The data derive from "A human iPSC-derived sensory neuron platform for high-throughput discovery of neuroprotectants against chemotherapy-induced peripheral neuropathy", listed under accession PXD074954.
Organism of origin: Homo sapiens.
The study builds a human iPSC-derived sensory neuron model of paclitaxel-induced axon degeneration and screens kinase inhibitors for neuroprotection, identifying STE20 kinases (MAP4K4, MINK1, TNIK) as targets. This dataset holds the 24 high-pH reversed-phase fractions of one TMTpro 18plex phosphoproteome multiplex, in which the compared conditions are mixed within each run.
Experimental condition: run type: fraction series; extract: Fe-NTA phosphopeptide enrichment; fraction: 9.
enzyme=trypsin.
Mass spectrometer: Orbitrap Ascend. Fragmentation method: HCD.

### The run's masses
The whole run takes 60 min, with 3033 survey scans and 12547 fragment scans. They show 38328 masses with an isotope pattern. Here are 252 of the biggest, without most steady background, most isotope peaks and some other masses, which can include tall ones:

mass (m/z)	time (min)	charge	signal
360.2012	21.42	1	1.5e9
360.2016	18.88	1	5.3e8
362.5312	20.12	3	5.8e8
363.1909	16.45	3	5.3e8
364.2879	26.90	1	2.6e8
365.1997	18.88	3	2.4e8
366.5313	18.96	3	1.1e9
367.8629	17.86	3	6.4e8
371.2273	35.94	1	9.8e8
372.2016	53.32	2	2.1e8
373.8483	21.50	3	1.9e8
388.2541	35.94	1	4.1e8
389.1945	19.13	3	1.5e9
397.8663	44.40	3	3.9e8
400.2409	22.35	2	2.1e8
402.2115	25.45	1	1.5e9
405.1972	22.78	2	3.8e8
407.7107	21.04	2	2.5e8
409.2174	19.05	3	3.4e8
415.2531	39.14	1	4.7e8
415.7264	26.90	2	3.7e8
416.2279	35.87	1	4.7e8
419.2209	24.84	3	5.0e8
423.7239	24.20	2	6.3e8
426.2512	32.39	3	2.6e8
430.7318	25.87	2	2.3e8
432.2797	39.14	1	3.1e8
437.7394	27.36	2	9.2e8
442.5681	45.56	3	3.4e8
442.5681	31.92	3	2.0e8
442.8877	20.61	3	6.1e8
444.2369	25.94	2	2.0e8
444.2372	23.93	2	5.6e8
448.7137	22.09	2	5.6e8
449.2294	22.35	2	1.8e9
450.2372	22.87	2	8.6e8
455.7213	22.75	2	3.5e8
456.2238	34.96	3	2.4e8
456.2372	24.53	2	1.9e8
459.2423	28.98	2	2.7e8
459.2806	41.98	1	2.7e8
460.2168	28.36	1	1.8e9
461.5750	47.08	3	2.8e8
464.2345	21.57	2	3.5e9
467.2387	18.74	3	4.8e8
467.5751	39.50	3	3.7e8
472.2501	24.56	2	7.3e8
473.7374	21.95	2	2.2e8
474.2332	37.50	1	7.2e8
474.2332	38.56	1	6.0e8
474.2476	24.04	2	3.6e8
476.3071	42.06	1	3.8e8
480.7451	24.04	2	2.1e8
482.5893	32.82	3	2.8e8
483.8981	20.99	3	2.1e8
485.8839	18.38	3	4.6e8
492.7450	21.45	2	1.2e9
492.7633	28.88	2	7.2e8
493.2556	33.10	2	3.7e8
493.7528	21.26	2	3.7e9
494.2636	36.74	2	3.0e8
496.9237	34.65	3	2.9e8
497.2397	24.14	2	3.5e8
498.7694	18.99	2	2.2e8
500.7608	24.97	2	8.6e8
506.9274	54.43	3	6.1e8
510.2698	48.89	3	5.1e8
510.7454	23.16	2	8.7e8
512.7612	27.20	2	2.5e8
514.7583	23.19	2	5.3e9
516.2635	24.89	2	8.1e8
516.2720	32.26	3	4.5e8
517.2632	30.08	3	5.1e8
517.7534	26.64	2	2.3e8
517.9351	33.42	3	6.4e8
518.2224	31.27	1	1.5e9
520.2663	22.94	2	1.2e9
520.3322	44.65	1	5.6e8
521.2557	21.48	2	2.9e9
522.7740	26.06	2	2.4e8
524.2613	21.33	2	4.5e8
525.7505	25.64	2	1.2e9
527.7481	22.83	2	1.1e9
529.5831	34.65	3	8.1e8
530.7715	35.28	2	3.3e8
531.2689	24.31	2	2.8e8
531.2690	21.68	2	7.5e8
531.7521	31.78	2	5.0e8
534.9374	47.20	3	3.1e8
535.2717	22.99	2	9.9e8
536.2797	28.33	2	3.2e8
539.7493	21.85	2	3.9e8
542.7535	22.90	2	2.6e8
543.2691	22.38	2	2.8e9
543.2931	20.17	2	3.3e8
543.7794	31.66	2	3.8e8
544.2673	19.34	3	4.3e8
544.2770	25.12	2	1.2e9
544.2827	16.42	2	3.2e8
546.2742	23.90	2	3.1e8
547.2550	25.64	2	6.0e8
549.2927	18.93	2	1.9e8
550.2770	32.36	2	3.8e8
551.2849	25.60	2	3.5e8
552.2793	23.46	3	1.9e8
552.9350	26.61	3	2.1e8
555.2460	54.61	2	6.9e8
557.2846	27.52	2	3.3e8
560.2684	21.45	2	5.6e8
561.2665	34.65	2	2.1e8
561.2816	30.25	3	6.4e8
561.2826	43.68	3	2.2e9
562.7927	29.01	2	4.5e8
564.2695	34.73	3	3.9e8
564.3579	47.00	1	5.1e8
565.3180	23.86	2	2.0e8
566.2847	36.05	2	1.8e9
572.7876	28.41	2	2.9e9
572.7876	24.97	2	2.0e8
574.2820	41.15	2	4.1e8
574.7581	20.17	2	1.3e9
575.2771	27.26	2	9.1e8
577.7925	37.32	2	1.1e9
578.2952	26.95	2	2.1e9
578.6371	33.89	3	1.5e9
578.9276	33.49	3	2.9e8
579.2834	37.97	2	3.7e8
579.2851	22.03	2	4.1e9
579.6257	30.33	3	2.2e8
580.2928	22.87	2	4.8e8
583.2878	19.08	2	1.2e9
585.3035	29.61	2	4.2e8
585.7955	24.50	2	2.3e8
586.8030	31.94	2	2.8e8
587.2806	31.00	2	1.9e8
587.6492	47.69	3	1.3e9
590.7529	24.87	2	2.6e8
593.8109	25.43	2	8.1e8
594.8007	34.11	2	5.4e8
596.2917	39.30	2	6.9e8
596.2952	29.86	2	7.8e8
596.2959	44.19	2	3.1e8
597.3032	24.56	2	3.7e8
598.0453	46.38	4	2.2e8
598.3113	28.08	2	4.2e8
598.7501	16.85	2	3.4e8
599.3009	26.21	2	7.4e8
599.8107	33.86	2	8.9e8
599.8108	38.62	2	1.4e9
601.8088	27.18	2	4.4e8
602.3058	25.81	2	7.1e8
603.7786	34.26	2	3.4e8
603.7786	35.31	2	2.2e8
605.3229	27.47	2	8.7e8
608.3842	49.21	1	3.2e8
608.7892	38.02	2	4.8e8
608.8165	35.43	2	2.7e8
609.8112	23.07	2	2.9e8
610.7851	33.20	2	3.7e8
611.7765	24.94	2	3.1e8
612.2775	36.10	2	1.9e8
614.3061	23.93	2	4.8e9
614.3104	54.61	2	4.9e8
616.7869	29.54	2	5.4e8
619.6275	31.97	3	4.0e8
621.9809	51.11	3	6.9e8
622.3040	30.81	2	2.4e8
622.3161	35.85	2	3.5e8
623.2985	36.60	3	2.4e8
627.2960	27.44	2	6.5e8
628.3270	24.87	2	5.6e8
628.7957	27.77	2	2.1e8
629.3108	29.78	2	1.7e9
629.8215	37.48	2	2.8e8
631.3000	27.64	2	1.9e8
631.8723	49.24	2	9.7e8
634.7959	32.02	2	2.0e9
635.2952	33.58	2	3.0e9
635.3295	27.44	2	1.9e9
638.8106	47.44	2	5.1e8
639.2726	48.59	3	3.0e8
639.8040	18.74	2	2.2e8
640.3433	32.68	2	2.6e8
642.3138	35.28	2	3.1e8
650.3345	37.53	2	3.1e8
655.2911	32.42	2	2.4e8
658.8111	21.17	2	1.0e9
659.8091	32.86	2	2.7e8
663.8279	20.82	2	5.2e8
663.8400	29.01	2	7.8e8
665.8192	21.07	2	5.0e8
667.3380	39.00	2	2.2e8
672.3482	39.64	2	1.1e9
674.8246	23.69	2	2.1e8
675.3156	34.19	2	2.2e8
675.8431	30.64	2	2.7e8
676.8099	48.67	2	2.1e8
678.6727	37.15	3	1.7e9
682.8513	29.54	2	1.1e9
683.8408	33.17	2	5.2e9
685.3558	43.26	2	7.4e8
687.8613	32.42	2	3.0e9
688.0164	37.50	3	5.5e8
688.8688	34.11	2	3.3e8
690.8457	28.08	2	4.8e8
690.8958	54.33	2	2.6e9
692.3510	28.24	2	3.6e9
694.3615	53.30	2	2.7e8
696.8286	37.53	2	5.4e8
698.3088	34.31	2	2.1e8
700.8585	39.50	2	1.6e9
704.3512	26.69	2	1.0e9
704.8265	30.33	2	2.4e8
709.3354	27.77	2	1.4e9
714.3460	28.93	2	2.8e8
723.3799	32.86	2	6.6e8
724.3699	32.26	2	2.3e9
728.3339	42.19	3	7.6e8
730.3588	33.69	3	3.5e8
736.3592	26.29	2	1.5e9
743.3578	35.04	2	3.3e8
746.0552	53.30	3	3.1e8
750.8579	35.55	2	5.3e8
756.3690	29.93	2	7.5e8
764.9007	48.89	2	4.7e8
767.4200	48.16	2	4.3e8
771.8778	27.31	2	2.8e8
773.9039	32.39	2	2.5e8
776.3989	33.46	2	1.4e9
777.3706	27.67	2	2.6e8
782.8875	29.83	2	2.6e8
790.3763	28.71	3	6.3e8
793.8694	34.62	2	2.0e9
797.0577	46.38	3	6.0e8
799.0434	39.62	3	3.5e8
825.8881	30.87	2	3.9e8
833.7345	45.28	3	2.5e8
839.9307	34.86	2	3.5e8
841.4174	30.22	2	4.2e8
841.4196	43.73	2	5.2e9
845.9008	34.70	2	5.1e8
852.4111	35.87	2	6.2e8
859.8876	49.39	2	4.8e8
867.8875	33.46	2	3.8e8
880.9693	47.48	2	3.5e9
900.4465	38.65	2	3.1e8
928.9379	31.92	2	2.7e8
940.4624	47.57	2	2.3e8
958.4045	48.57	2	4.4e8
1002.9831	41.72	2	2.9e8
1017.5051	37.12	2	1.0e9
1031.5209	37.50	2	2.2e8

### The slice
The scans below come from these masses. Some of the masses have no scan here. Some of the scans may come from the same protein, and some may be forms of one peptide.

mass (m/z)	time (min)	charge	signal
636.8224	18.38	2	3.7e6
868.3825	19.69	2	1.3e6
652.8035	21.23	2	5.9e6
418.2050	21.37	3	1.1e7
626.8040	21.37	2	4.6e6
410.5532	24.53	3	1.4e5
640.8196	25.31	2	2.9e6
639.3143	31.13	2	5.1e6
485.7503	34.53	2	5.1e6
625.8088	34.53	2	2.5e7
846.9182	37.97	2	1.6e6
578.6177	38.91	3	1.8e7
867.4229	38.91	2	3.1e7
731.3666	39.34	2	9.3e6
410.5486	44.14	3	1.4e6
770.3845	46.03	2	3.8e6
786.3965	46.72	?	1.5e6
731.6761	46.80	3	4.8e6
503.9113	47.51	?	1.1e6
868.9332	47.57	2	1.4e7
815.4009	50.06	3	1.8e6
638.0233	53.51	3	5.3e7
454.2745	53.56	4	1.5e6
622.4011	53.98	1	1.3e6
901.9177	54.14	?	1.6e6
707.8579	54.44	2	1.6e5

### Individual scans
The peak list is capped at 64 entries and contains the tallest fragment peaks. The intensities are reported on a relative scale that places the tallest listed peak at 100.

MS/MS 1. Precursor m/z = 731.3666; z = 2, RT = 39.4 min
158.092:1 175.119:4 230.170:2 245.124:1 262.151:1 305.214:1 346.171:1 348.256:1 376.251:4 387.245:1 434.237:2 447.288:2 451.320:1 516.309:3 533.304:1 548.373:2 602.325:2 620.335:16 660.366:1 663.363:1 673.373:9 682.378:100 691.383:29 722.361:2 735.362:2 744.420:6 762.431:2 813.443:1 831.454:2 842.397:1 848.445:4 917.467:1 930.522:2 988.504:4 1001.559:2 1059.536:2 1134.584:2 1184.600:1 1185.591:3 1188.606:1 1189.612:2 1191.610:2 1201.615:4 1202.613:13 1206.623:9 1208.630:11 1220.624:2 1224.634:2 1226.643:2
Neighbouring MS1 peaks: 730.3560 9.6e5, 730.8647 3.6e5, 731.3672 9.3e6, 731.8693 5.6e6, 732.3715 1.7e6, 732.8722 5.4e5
Assignments: 158.092 y1-NH3, 175.119 y1, 245.124 y2-NH3, 262.151 y2, 305.214 tag ion, 346.171 y3-NH3, 348.256 a1, 376.251 b1, 434.237 y4, 447.288 b2, 516.309 b3-H3PO4, 533.304 y5, 602.325 y6-H2O, 620.335 y6, 682.378 prec-H3PO4 2+, 722.361 prec-H2O 2+, 735.362 y7, 744.420 b5-H3PO4, 831.454 b6-H3PO4, 842.397 b5, 848.445 y8, 917.467 y9-H3PO4, 930.522 b7-H3PO4, 988.504 y10-H3PO4, 1001.559 b8-H3PO4
Leading candidate: [TMTpro]-AAS[Phospho]LDSVATSR [very high, 99%]
Protein: Angiomotin-like protein 2 (AMOTL2, Q9Y2J4)

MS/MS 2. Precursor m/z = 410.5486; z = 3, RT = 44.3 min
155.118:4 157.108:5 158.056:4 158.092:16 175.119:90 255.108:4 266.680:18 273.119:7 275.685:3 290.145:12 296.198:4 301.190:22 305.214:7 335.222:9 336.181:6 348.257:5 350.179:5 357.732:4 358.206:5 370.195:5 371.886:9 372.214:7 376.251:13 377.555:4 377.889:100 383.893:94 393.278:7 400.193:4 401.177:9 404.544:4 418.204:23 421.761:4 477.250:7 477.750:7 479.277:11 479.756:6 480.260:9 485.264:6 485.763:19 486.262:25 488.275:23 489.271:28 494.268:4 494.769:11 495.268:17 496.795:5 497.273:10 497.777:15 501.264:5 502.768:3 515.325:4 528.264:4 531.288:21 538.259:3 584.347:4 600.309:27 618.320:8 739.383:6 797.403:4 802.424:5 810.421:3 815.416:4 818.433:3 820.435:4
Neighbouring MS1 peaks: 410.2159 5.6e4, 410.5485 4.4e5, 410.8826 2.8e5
Assignments: 157.108 y1-H2O, 158.092 y1-NH3, 175.119 y1, 266.680 b2 2+, 273.119 y2-NH3, 290.145 y2, 301.190 b3-H3PO4 2+, 305.214 tag ion, 348.257 a1, 350.179 b3 2+, 357.732 b4-H3PO4 2+, 376.251 b1, 377.889 prec-H3PO4 3+, 400.193 y3-H2O, 401.177 y3-NH3, 404.544 prec-H2O 3+, 418.204 y3, 421.761 b5-H3PO4 2+, 479.277 b6-H3PO4 2+, 515.325 b2-NH3, 528.264 b6 2+, 531.288 y4, 600.309 y5-H3PO4
Leading candidate: [TMTpro]-ARS[Phospho]LQDR [very high, 99%]
Protein: Ubiquitin carboxyl-terminal hydrolase 54 (USP54, Q70EL1)

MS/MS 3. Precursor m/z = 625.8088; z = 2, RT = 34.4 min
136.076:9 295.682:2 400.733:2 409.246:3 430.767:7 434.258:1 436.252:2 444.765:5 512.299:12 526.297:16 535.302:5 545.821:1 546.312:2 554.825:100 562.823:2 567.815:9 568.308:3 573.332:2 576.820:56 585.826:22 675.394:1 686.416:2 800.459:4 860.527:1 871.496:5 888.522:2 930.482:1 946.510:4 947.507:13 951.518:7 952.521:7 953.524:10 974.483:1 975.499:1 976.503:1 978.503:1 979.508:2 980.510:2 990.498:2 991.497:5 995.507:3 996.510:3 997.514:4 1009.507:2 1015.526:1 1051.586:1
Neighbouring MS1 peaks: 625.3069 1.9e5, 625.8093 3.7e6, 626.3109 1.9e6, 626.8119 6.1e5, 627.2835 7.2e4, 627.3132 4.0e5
Assignments: 136.076 immonium Y, 400.733 b4-NH3 2+, 409.246 b4 2+, 434.258 b1, 436.252 b5-NH3 2+, 444.765 b5 2+, 526.297 b6 2+, 573.332 b2-NH3, 576.820 prec-H3PO4 2+, 686.416 b3-NH3, 800.459 b4-NH3, 860.527 a5, 871.496 b5-NH3, 888.522 b5, 1051.586 b6
Leading candidate: [TMTpro]-ERLNAYT[Phospho] [moderate, 80%]; alternatively [TMTpro]-ERLNAY[Phospho]T [very low, 10%]
Positional isomers that this scan does not fully resolve.
Protein: Neuronal membrane glycoprotein M6-a (GPM6A, P51674)

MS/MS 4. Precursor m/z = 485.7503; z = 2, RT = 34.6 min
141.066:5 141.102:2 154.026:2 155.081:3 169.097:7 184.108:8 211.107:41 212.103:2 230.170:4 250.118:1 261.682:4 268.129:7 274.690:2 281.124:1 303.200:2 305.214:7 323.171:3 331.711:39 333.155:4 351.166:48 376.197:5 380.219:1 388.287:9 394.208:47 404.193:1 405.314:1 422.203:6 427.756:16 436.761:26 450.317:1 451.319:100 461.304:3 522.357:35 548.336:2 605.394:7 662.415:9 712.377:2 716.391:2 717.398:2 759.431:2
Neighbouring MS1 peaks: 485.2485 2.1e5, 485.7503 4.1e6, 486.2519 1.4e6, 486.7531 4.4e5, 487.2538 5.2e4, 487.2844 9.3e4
Assignments: no ion series assigned
Leading candidate: none found

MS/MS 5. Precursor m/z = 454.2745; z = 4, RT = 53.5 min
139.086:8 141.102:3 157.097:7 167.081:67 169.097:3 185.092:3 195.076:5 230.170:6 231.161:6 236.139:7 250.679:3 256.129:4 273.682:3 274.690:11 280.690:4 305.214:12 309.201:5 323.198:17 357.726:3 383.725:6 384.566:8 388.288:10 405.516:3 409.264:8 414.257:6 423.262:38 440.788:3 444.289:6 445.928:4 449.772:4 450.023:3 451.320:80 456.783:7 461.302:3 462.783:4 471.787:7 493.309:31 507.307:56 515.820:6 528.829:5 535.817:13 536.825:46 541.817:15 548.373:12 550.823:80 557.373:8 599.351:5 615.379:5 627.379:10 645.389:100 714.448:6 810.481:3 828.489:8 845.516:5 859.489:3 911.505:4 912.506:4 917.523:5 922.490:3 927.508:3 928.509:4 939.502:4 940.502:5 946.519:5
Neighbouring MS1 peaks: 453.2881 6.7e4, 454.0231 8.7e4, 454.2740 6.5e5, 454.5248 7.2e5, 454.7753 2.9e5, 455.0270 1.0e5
Assignments: 139.086 PS[Dehydrated]-CO internal, 141.102 PA-CO internal, 157.097 PS-CO internal, 167.081 PS[Dehydrated] internal, 169.097 PA internal, 185.092 PS internal, 231.161 b1 2+, 256.129 SPA internal, 274.690 y2 2+, 305.214 tag ion, 309.201 y3 2+, 357.726 y4 2+, 414.257 b5-H2O 2+, 423.262 b5 2+, 449.772 prec-H2O 4+, 450.023 prec-NH3 4+, 451.320 y1, 462.783 b6-H2O 2+, 471.787 b6 2+, 507.307 b7 2+, 541.817 b8-H2O 2+, 548.373 y2, 550.823 b8 2+, 557.373 b2-NH3, 599.351 b9 2+, 714.448 y4, 828.489 b5-NH3, 845.516 b5
Leading candidate: [TMTpro]-RLPSSPASPS[Dehydrated]PK[TMTpro] [high, 90%]
Protein: Band 4.1-like protein 1 (EPB41L1, Q9H4G0)

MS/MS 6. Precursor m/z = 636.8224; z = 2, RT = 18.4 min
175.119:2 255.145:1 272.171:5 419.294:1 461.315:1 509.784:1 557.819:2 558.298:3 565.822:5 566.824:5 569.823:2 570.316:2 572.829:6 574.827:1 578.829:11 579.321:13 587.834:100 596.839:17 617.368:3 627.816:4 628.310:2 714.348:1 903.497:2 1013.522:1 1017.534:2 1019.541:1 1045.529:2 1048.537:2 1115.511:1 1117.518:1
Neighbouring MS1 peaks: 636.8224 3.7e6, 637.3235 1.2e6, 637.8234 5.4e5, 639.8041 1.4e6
Assignments: 175.119 y1, 255.145 y2-NH3, 272.171 y2, 461.315 b1, 558.298 y6, 587.834 prec-H3PO4 2+, 617.368 b3-H3PO4, 627.816 prec-H2O 2+, 628.310 b2, 714.348 y8-H3PO4, 903.497 b7-H3PO4
Leading candidate: [TMTpro]-RS[Phospho]SGAGTPR [moderate, 80%]; alternatively [TMTpro]-RSS[Phospho]GAGTPR [very low, 20%]
Positional isomers that this scan does not fully resolve.
Protein: RNA-binding protein MEX3D (MEX3D, Q86XN8)

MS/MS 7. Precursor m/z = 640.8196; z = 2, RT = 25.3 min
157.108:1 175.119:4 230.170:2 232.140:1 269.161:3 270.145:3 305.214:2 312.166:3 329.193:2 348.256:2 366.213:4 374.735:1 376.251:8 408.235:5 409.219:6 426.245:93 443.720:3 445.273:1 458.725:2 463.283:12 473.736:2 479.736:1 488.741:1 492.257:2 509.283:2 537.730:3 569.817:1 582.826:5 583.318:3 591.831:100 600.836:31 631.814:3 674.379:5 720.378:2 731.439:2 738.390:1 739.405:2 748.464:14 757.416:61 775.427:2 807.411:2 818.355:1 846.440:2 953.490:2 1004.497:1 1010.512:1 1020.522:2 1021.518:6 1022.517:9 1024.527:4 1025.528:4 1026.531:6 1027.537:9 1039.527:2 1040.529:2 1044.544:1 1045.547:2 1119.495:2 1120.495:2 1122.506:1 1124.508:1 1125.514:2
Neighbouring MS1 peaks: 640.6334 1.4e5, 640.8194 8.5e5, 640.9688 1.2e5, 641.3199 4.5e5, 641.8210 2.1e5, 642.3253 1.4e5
Assignments: 157.108 y1-H2O, 175.119 y1, 232.140 y2, 305.214 tag ion, 312.166 y3-NH3, 329.193 y3, 348.256 a1, 376.251 b1, 408.235 y4-H2O, 409.219 y4-NH3, 426.245 y4, 445.273 b2-H2O, 463.283 b2, 509.283 y5-H3PO4, 591.831 prec-H3PO4 2+, 631.814 prec-H2O 2+, 674.379 b4, 720.378 y7-H3PO4, 757.416 b5-H3PO4, 807.411 y8-H3PO4, 818.355 y7
Leading candidate: [TMTpro]-ASPNT[Phospho]PPGR [very high, 99%]
Protein: Stalled ribosome sensor GCN1 (GCN1, Q92616)

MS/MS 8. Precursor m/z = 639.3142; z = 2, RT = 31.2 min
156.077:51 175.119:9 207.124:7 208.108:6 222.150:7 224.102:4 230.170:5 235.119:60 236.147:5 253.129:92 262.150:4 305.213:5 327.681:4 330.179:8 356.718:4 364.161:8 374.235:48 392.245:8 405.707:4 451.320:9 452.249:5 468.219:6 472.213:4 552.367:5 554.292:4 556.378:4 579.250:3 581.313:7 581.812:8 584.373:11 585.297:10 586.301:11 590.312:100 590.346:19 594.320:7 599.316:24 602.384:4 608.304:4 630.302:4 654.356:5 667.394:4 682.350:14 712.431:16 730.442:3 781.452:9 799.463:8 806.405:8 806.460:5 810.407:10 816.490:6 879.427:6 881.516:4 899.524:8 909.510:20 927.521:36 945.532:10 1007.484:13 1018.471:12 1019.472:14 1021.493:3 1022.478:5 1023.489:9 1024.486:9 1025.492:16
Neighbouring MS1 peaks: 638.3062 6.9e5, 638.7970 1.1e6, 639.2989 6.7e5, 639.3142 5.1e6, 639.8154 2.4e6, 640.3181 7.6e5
Assignments: 156.077 y1, 235.119 y2-H2O, 253.129 y2, 305.213 tag ion, 364.161 y3-NH3, 468.219 y4, 472.213 b1, 554.292 PLQSQ internal, 579.250 y5-NH3, 584.373 b3-H3PO4, 630.302 prec-H2O 2+, 654.356 a3, 682.350 b3, 712.431 b4-H3PO4, 799.463 b5-H3PO4, 810.407 b4, 879.427 b5-H2O, 927.521 b6-H3PO4, 1007.484 b6-H2O, 1025.492 b6
Leading candidate: [TMTpro]-S[Phospho]PLQSQPH [very high, 99%]
Protein: Ena/VASP-like protein (EVL, Q9UI08)

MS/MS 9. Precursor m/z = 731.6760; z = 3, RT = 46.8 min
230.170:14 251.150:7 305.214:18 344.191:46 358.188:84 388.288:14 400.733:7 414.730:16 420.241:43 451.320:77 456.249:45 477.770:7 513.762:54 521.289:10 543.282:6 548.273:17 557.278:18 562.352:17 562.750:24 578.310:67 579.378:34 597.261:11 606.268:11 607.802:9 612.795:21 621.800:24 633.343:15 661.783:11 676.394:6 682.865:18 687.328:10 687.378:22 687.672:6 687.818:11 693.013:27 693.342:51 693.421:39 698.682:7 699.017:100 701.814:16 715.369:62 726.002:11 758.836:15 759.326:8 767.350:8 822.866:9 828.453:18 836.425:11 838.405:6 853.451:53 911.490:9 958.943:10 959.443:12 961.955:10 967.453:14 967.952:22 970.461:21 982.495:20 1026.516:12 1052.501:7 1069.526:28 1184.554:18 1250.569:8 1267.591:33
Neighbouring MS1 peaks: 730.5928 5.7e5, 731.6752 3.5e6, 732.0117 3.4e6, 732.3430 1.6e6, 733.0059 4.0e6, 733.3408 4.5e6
Assignments: 251.150 HL internal, 305.214 tag ion, 358.188 b4 2+, 414.730 b5 2+, 420.241 b1, 451.320 y1, 456.249 b6-H3PO4 2+, 513.762 b7-H3PO4 2+, 521.289 b2, 557.278 b8-H3PO4 2+, 562.352 y2-NH3, 562.750 b7 2+, 578.310 b3, 579.378 y2, 597.261 b8-H2O 2+, 606.268 b8 2+, 621.800 b9-H3PO4 2+, 661.783 b9-H2O 2+, 676.394 y3-NH3, 687.378 a4, 693.421 y3, 699.017 prec-H3PO4 3+, 701.814 b10-H3PO4 2+, 715.369 b4, 726.002 prec-NH3 3+, 758.836 b11-H3PO4 2+, 822.866 b12-H3PO4 2+, 828.453 b5, 836.425 y4-NH3, 838.405 y12-H3PO4 2+, 853.451 y4, 911.490 b6-H3PO4, 982.495 y5, 1026.516 b7-H3PO4, 1052.501 y6-NH3, 1069.526 y6, 1184.554 y7, 1267.591 y8-H3PO4
Leading candidate: [TMTpro]-DTGHLT[Phospho]DSEC[Carbamidomethyl]NQK[TMTpro] [very high, 99%]
Protein: Ubiquitin carboxyl-terminal hydrolase 54 (USP54, Q70EL1)

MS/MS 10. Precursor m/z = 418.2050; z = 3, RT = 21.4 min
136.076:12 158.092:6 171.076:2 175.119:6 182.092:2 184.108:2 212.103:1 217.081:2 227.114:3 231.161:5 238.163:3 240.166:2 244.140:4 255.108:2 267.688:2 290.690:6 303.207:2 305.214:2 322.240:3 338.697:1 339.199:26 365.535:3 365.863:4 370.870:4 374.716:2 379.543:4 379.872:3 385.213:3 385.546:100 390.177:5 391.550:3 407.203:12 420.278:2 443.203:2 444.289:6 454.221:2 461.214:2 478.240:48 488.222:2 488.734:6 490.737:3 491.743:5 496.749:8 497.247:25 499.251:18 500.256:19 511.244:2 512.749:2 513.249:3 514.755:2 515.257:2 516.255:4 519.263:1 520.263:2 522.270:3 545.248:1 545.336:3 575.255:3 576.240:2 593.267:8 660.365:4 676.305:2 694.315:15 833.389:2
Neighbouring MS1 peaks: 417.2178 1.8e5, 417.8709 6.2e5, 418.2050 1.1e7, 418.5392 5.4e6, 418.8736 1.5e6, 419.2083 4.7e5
Assignments: 136.076 immonium Y, 158.092 y1-NH3, 175.119 y1, 217.081 TD internal, 231.161 b1 2+, 244.140 y2-H3PO4, 305.214 tag ion, 339.199 b3 2+, 374.716 b4 2+, 385.546 prec-H3PO4 3+, 407.203 y3-H3PO4, 478.240 y4-H3PO4, 545.336 b2-NH3, 593.267 y5-H3PO4, 660.365 b3-NH3, 694.315 y6-H3PO4
Leading candidate: [TMTpro]-RTDAYS[Phospho]R [very high, 99%]
Protein: Tuberin (TSC2, P49815)

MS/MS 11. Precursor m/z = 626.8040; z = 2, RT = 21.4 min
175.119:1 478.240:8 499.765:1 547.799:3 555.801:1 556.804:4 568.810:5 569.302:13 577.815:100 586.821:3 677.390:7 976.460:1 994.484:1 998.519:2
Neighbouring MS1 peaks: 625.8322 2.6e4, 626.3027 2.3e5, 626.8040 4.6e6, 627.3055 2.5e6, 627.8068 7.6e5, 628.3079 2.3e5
Assignments: 175.119 y1, 478.240 y4-H3PO4, 577.815 prec-H3PO4 2+, 677.390 b3
Leading candidate: [TMTpro]-RTDAYS[Phospho]R [high, 90%]
Protein: Tuberin (TSC2, P49815)

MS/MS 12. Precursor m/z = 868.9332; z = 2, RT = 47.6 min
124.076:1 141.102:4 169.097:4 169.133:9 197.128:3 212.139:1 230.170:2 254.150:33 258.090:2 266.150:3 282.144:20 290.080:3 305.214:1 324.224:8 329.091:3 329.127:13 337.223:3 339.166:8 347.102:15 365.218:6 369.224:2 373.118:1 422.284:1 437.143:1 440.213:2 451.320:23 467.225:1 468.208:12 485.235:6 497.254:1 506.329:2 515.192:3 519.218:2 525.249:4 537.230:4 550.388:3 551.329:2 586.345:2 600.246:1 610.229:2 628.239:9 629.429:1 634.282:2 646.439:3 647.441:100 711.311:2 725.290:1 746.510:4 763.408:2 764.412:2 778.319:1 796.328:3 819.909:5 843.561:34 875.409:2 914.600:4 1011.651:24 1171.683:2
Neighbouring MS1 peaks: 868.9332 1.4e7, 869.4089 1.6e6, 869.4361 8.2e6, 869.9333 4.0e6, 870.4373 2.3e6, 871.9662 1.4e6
Assignments: 141.102 PA-CO internal, 169.097 PA internal, 169.133 PV-CO internal, 197.128 PV internal, 258.090 C[Carbamidomethyl]P internal, 266.150 PAP internal, 282.144 b3-H3PO4, 290.080 EC[Carbamidomethyl] internal, 305.214 tag ion, 329.091 GEC[Carbamidomethyl]-H2O internal, 329.127 C[Carbamidomethyl]PA internal, 339.166 b4-H3PO4, 347.102 GEC[Carbamidomethyl] internal, 365.218 PAPV internal, 437.143 b4, 451.320 y1, 468.208 b5-H3PO4, 506.329 y7 2+, 550.388 y2, 586.345 y8 2+, 628.239 b6-H3PO4, 629.429 y3-H2O, 647.441 y3, 725.290 b7-H3PO4, 746.510 y4, 796.328 b8-H3PO4, 843.561 y5, 914.600 y6, 1011.651 y7, 1171.683 y8
Leading candidate: [Acetyl]-AS[Phospho]VGEC[Carbamidomethyl]PAPVPVK[TMTpro] [very high, 99%]
Protein: ATP synthase F(0) complex subunit f, mitochondrial (ATP5MF, P56134)

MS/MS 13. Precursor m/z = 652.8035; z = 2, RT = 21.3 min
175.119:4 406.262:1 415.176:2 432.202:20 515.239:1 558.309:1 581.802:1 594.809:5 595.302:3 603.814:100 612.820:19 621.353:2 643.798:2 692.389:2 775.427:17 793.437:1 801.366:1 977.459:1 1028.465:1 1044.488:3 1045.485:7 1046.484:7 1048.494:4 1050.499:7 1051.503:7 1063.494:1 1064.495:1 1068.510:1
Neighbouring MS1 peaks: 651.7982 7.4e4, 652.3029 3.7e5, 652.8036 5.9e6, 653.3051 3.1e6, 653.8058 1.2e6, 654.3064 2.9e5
Assignments: 175.119 y1, 406.262 b1, 415.176 y3-NH3, 432.202 y3, 515.239 y4-H3PO4, 603.814 prec-H3PO4 2+, 621.353 b3, 643.798 prec-H2O 2+, 692.389 b4, 775.427 b5-H3PO4, 801.366 y7-H3PO4
Leading candidate: [TMTpro]-TSQAT[Phospho]PC[Carbamidomethyl]R [very high, 99%]
Protein: Ubiquitin carboxyl-terminal hydrolase 54 (USP54, Q70EL1)

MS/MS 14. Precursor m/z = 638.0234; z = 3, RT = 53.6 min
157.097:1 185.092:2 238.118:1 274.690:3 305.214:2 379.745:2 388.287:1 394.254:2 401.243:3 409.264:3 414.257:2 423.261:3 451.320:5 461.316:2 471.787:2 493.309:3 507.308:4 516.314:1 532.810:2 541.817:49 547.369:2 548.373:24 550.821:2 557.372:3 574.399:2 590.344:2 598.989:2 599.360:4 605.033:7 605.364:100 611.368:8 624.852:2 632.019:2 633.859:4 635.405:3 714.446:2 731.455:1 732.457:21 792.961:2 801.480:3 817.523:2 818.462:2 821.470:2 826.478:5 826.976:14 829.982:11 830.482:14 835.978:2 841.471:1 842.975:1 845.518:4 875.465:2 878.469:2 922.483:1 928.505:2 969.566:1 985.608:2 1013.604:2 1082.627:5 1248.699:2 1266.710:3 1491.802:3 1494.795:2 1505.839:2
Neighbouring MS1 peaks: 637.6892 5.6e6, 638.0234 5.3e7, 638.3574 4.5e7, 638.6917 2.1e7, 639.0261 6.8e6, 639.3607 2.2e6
Compared with scan 5, the neutral mass is about 97.98 Da heavier. The peaks in common include that scan's b5, b5 2+, b6 2+, b7 2+, y1, y2 and y2 2+.
Assignments: 157.097 PS-CO internal, 185.092 PS internal, 274.690 y2 2+, 305.214 tag ion, 379.745 b4 2+, 401.243 y5-H3PO4 2+, 414.257 b5-H2O 2+, 423.261 b5 2+, 451.320 y1, 461.316 b1, 471.787 b6 2+, 507.308 b7 2+, 541.817 b8-H3PO4 2+, 548.373 y2, 557.372 b2-NH3, 574.399 b2, 590.344 b9-H3PO4 2+, 605.364 prec-H3PO4 3+, 632.019 prec-H2O 3+, 633.859 b10-H3PO4 2+, 635.405 y3, 714.446 y4-H2O, 732.457 y4, 801.480 y5-H3PO4, 817.523 a5, 845.518 b5, 969.566 y7-H3PO4, 985.608 a7, 1013.604 b7, 1082.627 b8-H3PO4, 1266.710 b10-H3PO4
Leading candidate: [TMTpro]-RLPSSPAS[Phospho]PSPK[TMTpro] [very high, 99%]
Protein: Band 4.1-like protein 1 (EPB41L1, Q9H4G0)

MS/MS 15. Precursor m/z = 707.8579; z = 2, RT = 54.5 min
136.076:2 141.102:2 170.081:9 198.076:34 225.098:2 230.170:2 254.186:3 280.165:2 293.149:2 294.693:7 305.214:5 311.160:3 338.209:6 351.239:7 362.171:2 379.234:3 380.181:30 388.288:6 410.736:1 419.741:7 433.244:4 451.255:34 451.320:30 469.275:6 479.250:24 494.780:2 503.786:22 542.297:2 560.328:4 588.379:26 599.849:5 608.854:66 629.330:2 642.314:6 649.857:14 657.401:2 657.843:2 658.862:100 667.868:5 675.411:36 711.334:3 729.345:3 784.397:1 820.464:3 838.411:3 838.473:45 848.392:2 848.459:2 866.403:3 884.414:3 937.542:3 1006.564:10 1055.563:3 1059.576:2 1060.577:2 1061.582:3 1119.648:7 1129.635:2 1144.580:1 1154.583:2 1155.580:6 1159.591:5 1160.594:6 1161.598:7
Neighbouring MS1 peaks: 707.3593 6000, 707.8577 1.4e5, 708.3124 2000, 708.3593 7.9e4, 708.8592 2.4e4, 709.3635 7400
Assignments: no ion series assigned
Leading candidate: no peptide assigned

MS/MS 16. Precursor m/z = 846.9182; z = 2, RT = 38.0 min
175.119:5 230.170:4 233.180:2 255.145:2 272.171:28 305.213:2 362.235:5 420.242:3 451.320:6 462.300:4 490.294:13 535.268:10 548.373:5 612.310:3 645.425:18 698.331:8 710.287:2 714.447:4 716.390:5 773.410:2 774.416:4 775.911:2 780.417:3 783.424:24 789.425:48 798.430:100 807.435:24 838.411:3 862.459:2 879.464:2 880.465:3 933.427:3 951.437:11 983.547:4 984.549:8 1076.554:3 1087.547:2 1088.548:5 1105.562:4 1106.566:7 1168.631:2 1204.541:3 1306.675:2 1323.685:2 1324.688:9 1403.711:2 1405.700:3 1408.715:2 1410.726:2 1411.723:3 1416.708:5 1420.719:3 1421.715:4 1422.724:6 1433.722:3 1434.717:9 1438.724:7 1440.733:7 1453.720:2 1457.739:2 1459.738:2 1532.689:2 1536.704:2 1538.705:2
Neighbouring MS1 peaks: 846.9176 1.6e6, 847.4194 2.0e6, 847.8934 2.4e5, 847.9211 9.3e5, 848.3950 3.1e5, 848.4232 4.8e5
Assignments: 175.119 y1, 255.145 y2-NH3, 272.171 y2, 305.213 tag ion, 362.235 b1, 462.300 a2, 490.294 b2, 612.310 y6-H3PO4, 710.287 y6, 716.390 b4, 773.410 b5, 838.411 prec-NH3 2+, 879.464 y9-H3PO4, 983.547 b7, 1105.562 y11-H3PO4, 1323.685 b11-H3PO4
Leading candidate: [TMTpro]-GQPEGPLPSSS[Phospho]PR [moderate, 80%]; alternatively [TMTpro]-GQPEGPLPSS[Phospho]SPR [very low, 10%]; alternatively [TMTpro]-GQPEGPLPS[Phospho]SSPR [very low, 10%]
Positional isomers that this scan does not fully resolve.
Protein: Tuberin (TSC2, P49815)

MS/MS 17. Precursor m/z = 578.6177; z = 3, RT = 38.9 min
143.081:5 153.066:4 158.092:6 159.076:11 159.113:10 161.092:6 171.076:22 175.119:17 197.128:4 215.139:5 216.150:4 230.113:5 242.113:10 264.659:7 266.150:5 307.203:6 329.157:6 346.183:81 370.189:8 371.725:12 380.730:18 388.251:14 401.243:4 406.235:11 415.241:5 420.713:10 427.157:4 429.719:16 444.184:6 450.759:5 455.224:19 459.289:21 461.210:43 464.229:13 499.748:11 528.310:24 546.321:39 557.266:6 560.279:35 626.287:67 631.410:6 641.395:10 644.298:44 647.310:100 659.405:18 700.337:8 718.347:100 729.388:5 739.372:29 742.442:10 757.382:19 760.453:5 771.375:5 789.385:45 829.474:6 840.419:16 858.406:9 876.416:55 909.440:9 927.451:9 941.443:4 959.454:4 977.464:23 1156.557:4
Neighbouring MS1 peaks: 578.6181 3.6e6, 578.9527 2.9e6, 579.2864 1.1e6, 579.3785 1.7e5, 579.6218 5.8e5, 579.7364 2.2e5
Assignments: 143.081 AA internal, 158.092 y1-NH3, 159.076 AS internal, 175.119 y1, 197.128 LT-H2O internal, 215.139 LT internal, 230.113 SAA internal, 329.157 y3-NH3, 346.183 y3, 444.184 y4-NH3, 459.289 b2-H3PO4, 461.210 y4, 546.321 b3-H3PO4, 557.266 b2, 560.279 y5, 626.287 b3-H2O, 644.298 b3, 647.310 y6, 659.405 b4-H3PO4, 700.337 y7-H2O, 718.347 y7, 729.388 a4, 739.372 b4-H2O, 757.382 b4, 760.453 b5-H3PO4, 771.375 y8-H2O, 789.385 y8, 840.419 b5-H2O, 858.406 y9-H2O, 876.416 y9, 927.451 b6-H2O, 959.454 y10-H2O, 977.464 y10, 1156.557 b9-H2O
Leading candidate: [TMTpro]-T[Phospho]ASLTSAASVDGNR [very high, 99%]
Protein: Protein NDRG2 (NDRG2, Q9UN36)

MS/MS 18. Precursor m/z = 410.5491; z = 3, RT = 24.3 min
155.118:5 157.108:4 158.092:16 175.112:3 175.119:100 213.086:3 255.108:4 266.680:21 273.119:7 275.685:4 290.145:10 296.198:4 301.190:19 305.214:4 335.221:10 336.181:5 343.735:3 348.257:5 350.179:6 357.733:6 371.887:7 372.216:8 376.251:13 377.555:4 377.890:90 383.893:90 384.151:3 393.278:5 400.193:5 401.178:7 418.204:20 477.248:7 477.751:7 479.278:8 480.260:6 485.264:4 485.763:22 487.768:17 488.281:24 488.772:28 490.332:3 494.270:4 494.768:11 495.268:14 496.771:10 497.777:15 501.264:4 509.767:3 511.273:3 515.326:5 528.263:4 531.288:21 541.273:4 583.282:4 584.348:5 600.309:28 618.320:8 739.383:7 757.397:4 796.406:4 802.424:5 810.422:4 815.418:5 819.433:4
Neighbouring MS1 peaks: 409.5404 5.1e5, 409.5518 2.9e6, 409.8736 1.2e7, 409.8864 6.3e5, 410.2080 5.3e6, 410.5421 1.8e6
Same precursor as scan 2, but 20 min earlier. The peaks in common include scan 2's b1, b2 2+, b3 2+, b6 2+, y1, y2, y3 and y4.
Assignments: 157.108 y1-H2O, 158.092 y1-NH3, 175.119 y1, 266.680 b2 2+, 273.119 y2-NH3, 290.145 y2, 301.190 b3-H3PO4 2+, 305.214 tag ion, 348.257 a1, 350.179 b3 2+, 357.733 b4-H3PO4 2+, 376.251 b1, 377.890 prec-H3PO4 3+, 400.193 y3-H2O, 401.178 y3-NH3, 418.204 y3, 479.278 b6-H3PO4 2+, 515.326 b2-NH3, 528.263 b6 2+, 531.288 y4, 600.309 y5-H3PO4
Leading candidate: [TMTpro]-ARS[Phospho]LQDR [very high, 99%]
Protein: Ubiquitin carboxyl-terminal hydrolase 54 (USP54, Q70EL1)

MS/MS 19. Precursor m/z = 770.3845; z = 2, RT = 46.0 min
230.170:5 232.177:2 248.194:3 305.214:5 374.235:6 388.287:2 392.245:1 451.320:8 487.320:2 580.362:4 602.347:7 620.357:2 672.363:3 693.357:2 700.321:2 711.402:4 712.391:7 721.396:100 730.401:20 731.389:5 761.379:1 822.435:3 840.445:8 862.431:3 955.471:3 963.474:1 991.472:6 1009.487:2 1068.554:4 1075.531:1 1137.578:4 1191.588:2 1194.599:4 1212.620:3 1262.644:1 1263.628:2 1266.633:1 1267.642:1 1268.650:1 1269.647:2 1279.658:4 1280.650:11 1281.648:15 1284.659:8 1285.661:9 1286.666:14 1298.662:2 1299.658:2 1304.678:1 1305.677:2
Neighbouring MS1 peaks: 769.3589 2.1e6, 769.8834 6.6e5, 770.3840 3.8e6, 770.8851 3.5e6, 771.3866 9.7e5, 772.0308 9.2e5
Assignments: 305.214 tag ion, 451.320 y1, 487.320 b2-H3PO4, 580.362 y2, 602.347 b3-H3PO4, 700.321 b3, 711.402 y3, 721.396 prec-H3PO4 2+, 731.389 b4-H3PO4, 761.379 prec-H2O 2+, 822.435 y4-H2O, 840.445 y4, 862.431 b5-H3PO4, 955.471 y5, 991.472 b6-H3PO4, 1068.554 y6
Leading candidate: [TMTpro]-S[Phospho]LDEMEK[TMTpro] [very high, 99%]
Protein: Splicing factor, proline- and glutamine-rich (SFPQ, P23246)

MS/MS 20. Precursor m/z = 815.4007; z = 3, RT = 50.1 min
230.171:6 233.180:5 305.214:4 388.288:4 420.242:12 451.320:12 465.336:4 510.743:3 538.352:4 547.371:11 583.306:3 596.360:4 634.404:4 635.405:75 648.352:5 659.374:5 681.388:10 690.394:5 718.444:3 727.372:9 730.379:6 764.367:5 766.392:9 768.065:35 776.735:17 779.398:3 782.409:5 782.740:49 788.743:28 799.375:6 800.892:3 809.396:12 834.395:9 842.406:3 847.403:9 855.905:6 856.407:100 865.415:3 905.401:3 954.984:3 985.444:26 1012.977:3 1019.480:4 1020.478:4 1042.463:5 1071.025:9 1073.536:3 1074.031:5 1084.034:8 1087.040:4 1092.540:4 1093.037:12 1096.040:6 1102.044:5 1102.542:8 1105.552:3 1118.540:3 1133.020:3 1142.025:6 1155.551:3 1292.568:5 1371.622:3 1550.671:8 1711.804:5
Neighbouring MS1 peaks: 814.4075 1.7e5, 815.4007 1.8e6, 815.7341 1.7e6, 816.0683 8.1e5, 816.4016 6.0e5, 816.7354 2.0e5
Assignments: 305.214 tag ion, 420.242 b1, 451.320 y1, 538.352 y2, 583.306 b2, 635.405 y3, 681.388 y10-H3PO4 2+, 718.444 y4-H3PO4, 730.379 y10 2+, 764.367 b11 2+, 782.740 prec-H3PO4 3+, 799.375 b4, 809.396 prec-H2O 3+, 856.407 b13-H3PO4 2+, 905.401 b13 2+, 985.444 b6, 1012.977 y15 2+, 1042.463 b7, 1155.551 b8, 1371.622 b10, 1711.804 b13-H3PO4
Leading candidate: [TMTpro]-DYSEADGLSERTT[Phospho]PSK[TMTpro] [high, 90%]; alternatively [TMTpro]-DYSEADGLSERT[Phospho]TPSK[TMTpro] [very low, 5%]
Positional isomers that this scan does not fully resolve.
Protein: Band 4.1-like protein 1 (EPB41L1, Q9H4G0)

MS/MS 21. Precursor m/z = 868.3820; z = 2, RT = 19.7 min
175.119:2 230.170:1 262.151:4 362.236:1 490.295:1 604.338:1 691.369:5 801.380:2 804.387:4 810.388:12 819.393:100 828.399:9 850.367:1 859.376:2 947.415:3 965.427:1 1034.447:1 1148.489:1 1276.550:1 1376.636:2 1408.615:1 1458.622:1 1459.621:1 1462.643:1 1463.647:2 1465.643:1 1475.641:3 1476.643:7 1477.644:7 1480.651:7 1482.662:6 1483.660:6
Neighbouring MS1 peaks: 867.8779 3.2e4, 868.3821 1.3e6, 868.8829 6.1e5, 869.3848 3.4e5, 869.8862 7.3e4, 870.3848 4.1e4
Assignments: 175.119 y1, 262.151 y2, 362.236 b1, 490.295 b3, 604.338 b5, 691.369 b6, 819.393 prec-H3PO4 2+, 850.367 y10-H3PO4, 859.376 prec-H2O 2+, 947.415 y11-H3PO4, 1034.447 y12-H3PO4, 1148.489 y14-H3PO4, 1276.550 y16-H3PO4, 1376.636 b15-H3PO4
Leading candidate: [TMTpro]-GGAGGSPGS[Phospho]SSGSGSSR [very low, 20%]; alternatively [TMTpro]-GGAGGSPGSSSGSGS[Phospho]SR [very low, 15%]; alternatively [TMTpro]-GGAGGSPGSS[Phospho]SGSGSSR [very low, 15%]; alternatively [TMTpro]-GGAGGSPGSSS[Phospho]GSGSSR [very low, 15%]
Positional isomers that this scan does not fully resolve.
Protein: Protein phosphatase 1 regulatory subunit 14C (PPP1R14C, Q8TAE6), if the peptide is right

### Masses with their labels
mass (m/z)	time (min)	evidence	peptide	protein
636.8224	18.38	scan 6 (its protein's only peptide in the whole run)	[TMTpro]-RS[Phospho]SGAGTPR (site uncertain)	MEX3D (rests on one peptide)
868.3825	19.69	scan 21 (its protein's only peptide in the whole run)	[TMTpro]-GGAGGSPGS[Phospho]SSGSGSSR (only a guess)	PPP1R14C, if the peptide is right (rests on one peptide)
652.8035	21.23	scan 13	[TMTpro]-TSQAT[Phospho]PC[Carbamidomethyl]R	USP54
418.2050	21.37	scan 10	[TMTpro]-RTDAYS[Phospho]R	TSC2
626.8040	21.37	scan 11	[TMTpro]-RTDAYS[Phospho]R	TSC2
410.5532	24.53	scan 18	[TMTpro]-ARS[Phospho]LQDR	USP54
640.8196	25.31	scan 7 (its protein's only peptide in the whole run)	[TMTpro]-ASPNT[Phospho]PPGR	GCN1 (rests on one peptide)
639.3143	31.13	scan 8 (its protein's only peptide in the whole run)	[TMTpro]-S[Phospho]PLQSQPH	EVL (rests on one peptide)
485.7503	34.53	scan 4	unknown	-
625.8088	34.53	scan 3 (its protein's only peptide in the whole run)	[TMTpro]-ERLNAYT[Phospho] (site uncertain)	GPM6A (rests on one peptide)
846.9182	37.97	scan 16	[TMTpro]-GQPEGPLPSSS[Phospho]PR (site uncertain)	TSC2
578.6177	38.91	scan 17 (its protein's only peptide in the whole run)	[TMTpro]-T[Phospho]ASLTSAASVDGNR	NDRG2 (rests on one peptide)
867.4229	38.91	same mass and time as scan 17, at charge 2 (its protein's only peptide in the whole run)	[TMTpro]-T[Phospho]ASLTSAASVDGNR	NDRG2 (rests on one peptide)
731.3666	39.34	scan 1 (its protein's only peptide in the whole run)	[TMTpro]-AAS[Phospho]LDSVATSR	AMOTL2 (rests on one peptide)
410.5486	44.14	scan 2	[TMTpro]-ARS[Phospho]LQDR	USP54
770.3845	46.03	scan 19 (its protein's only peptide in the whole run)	[TMTpro]-S[Phospho]LDEMEK[TMTpro]	SFPQ (rests on one peptide)
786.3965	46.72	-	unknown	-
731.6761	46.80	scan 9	[TMTpro]-DTGHLT[Phospho]DSEC[Carbamidomethyl]NQK[TMTpro]	USP54
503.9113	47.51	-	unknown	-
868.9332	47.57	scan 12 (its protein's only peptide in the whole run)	[Acetyl]-AS[Phospho]VGEC[Carbamidomethyl]PAPVPVK[TMTpro]	ATP5MF (rests on one peptide)
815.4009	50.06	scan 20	[TMTpro]-DYSEADGLSERTT[Phospho]PSK[TMTpro] (site uncertain)	EPB41L1
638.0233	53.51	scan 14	[TMTpro]-RLPSSPAS[Phospho]PSPK[TMTpro]	EPB41L1
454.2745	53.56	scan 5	[TMTpro]-RLPSSPASPS[Dehydrated]PK[TMTpro]	EPB41L1
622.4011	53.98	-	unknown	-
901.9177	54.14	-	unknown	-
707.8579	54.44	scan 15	unknown	-

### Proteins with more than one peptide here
- Scans 2, 9, 13 and 18: 3 peptides of Ubiquitin carboxyl-terminal hydrolase 54 (USP54, Q70EL1). These scans cover residues 437-449, 858-864 and 1388-1395 of its 1684 residues.
- Scans 5, 14 and 20: 2 peptides of Band 4.1-like protein 1 (EPB41L1, Q9H4G0). These scans cover residues 67-82 and 537-548 of its 881 residues.
- Scans 10, 11 and 16: 2 peptides of Tuberin (TSC2, P49815). These scans cover residues 1329-1335 and 1439-1451 of its 1807 residues.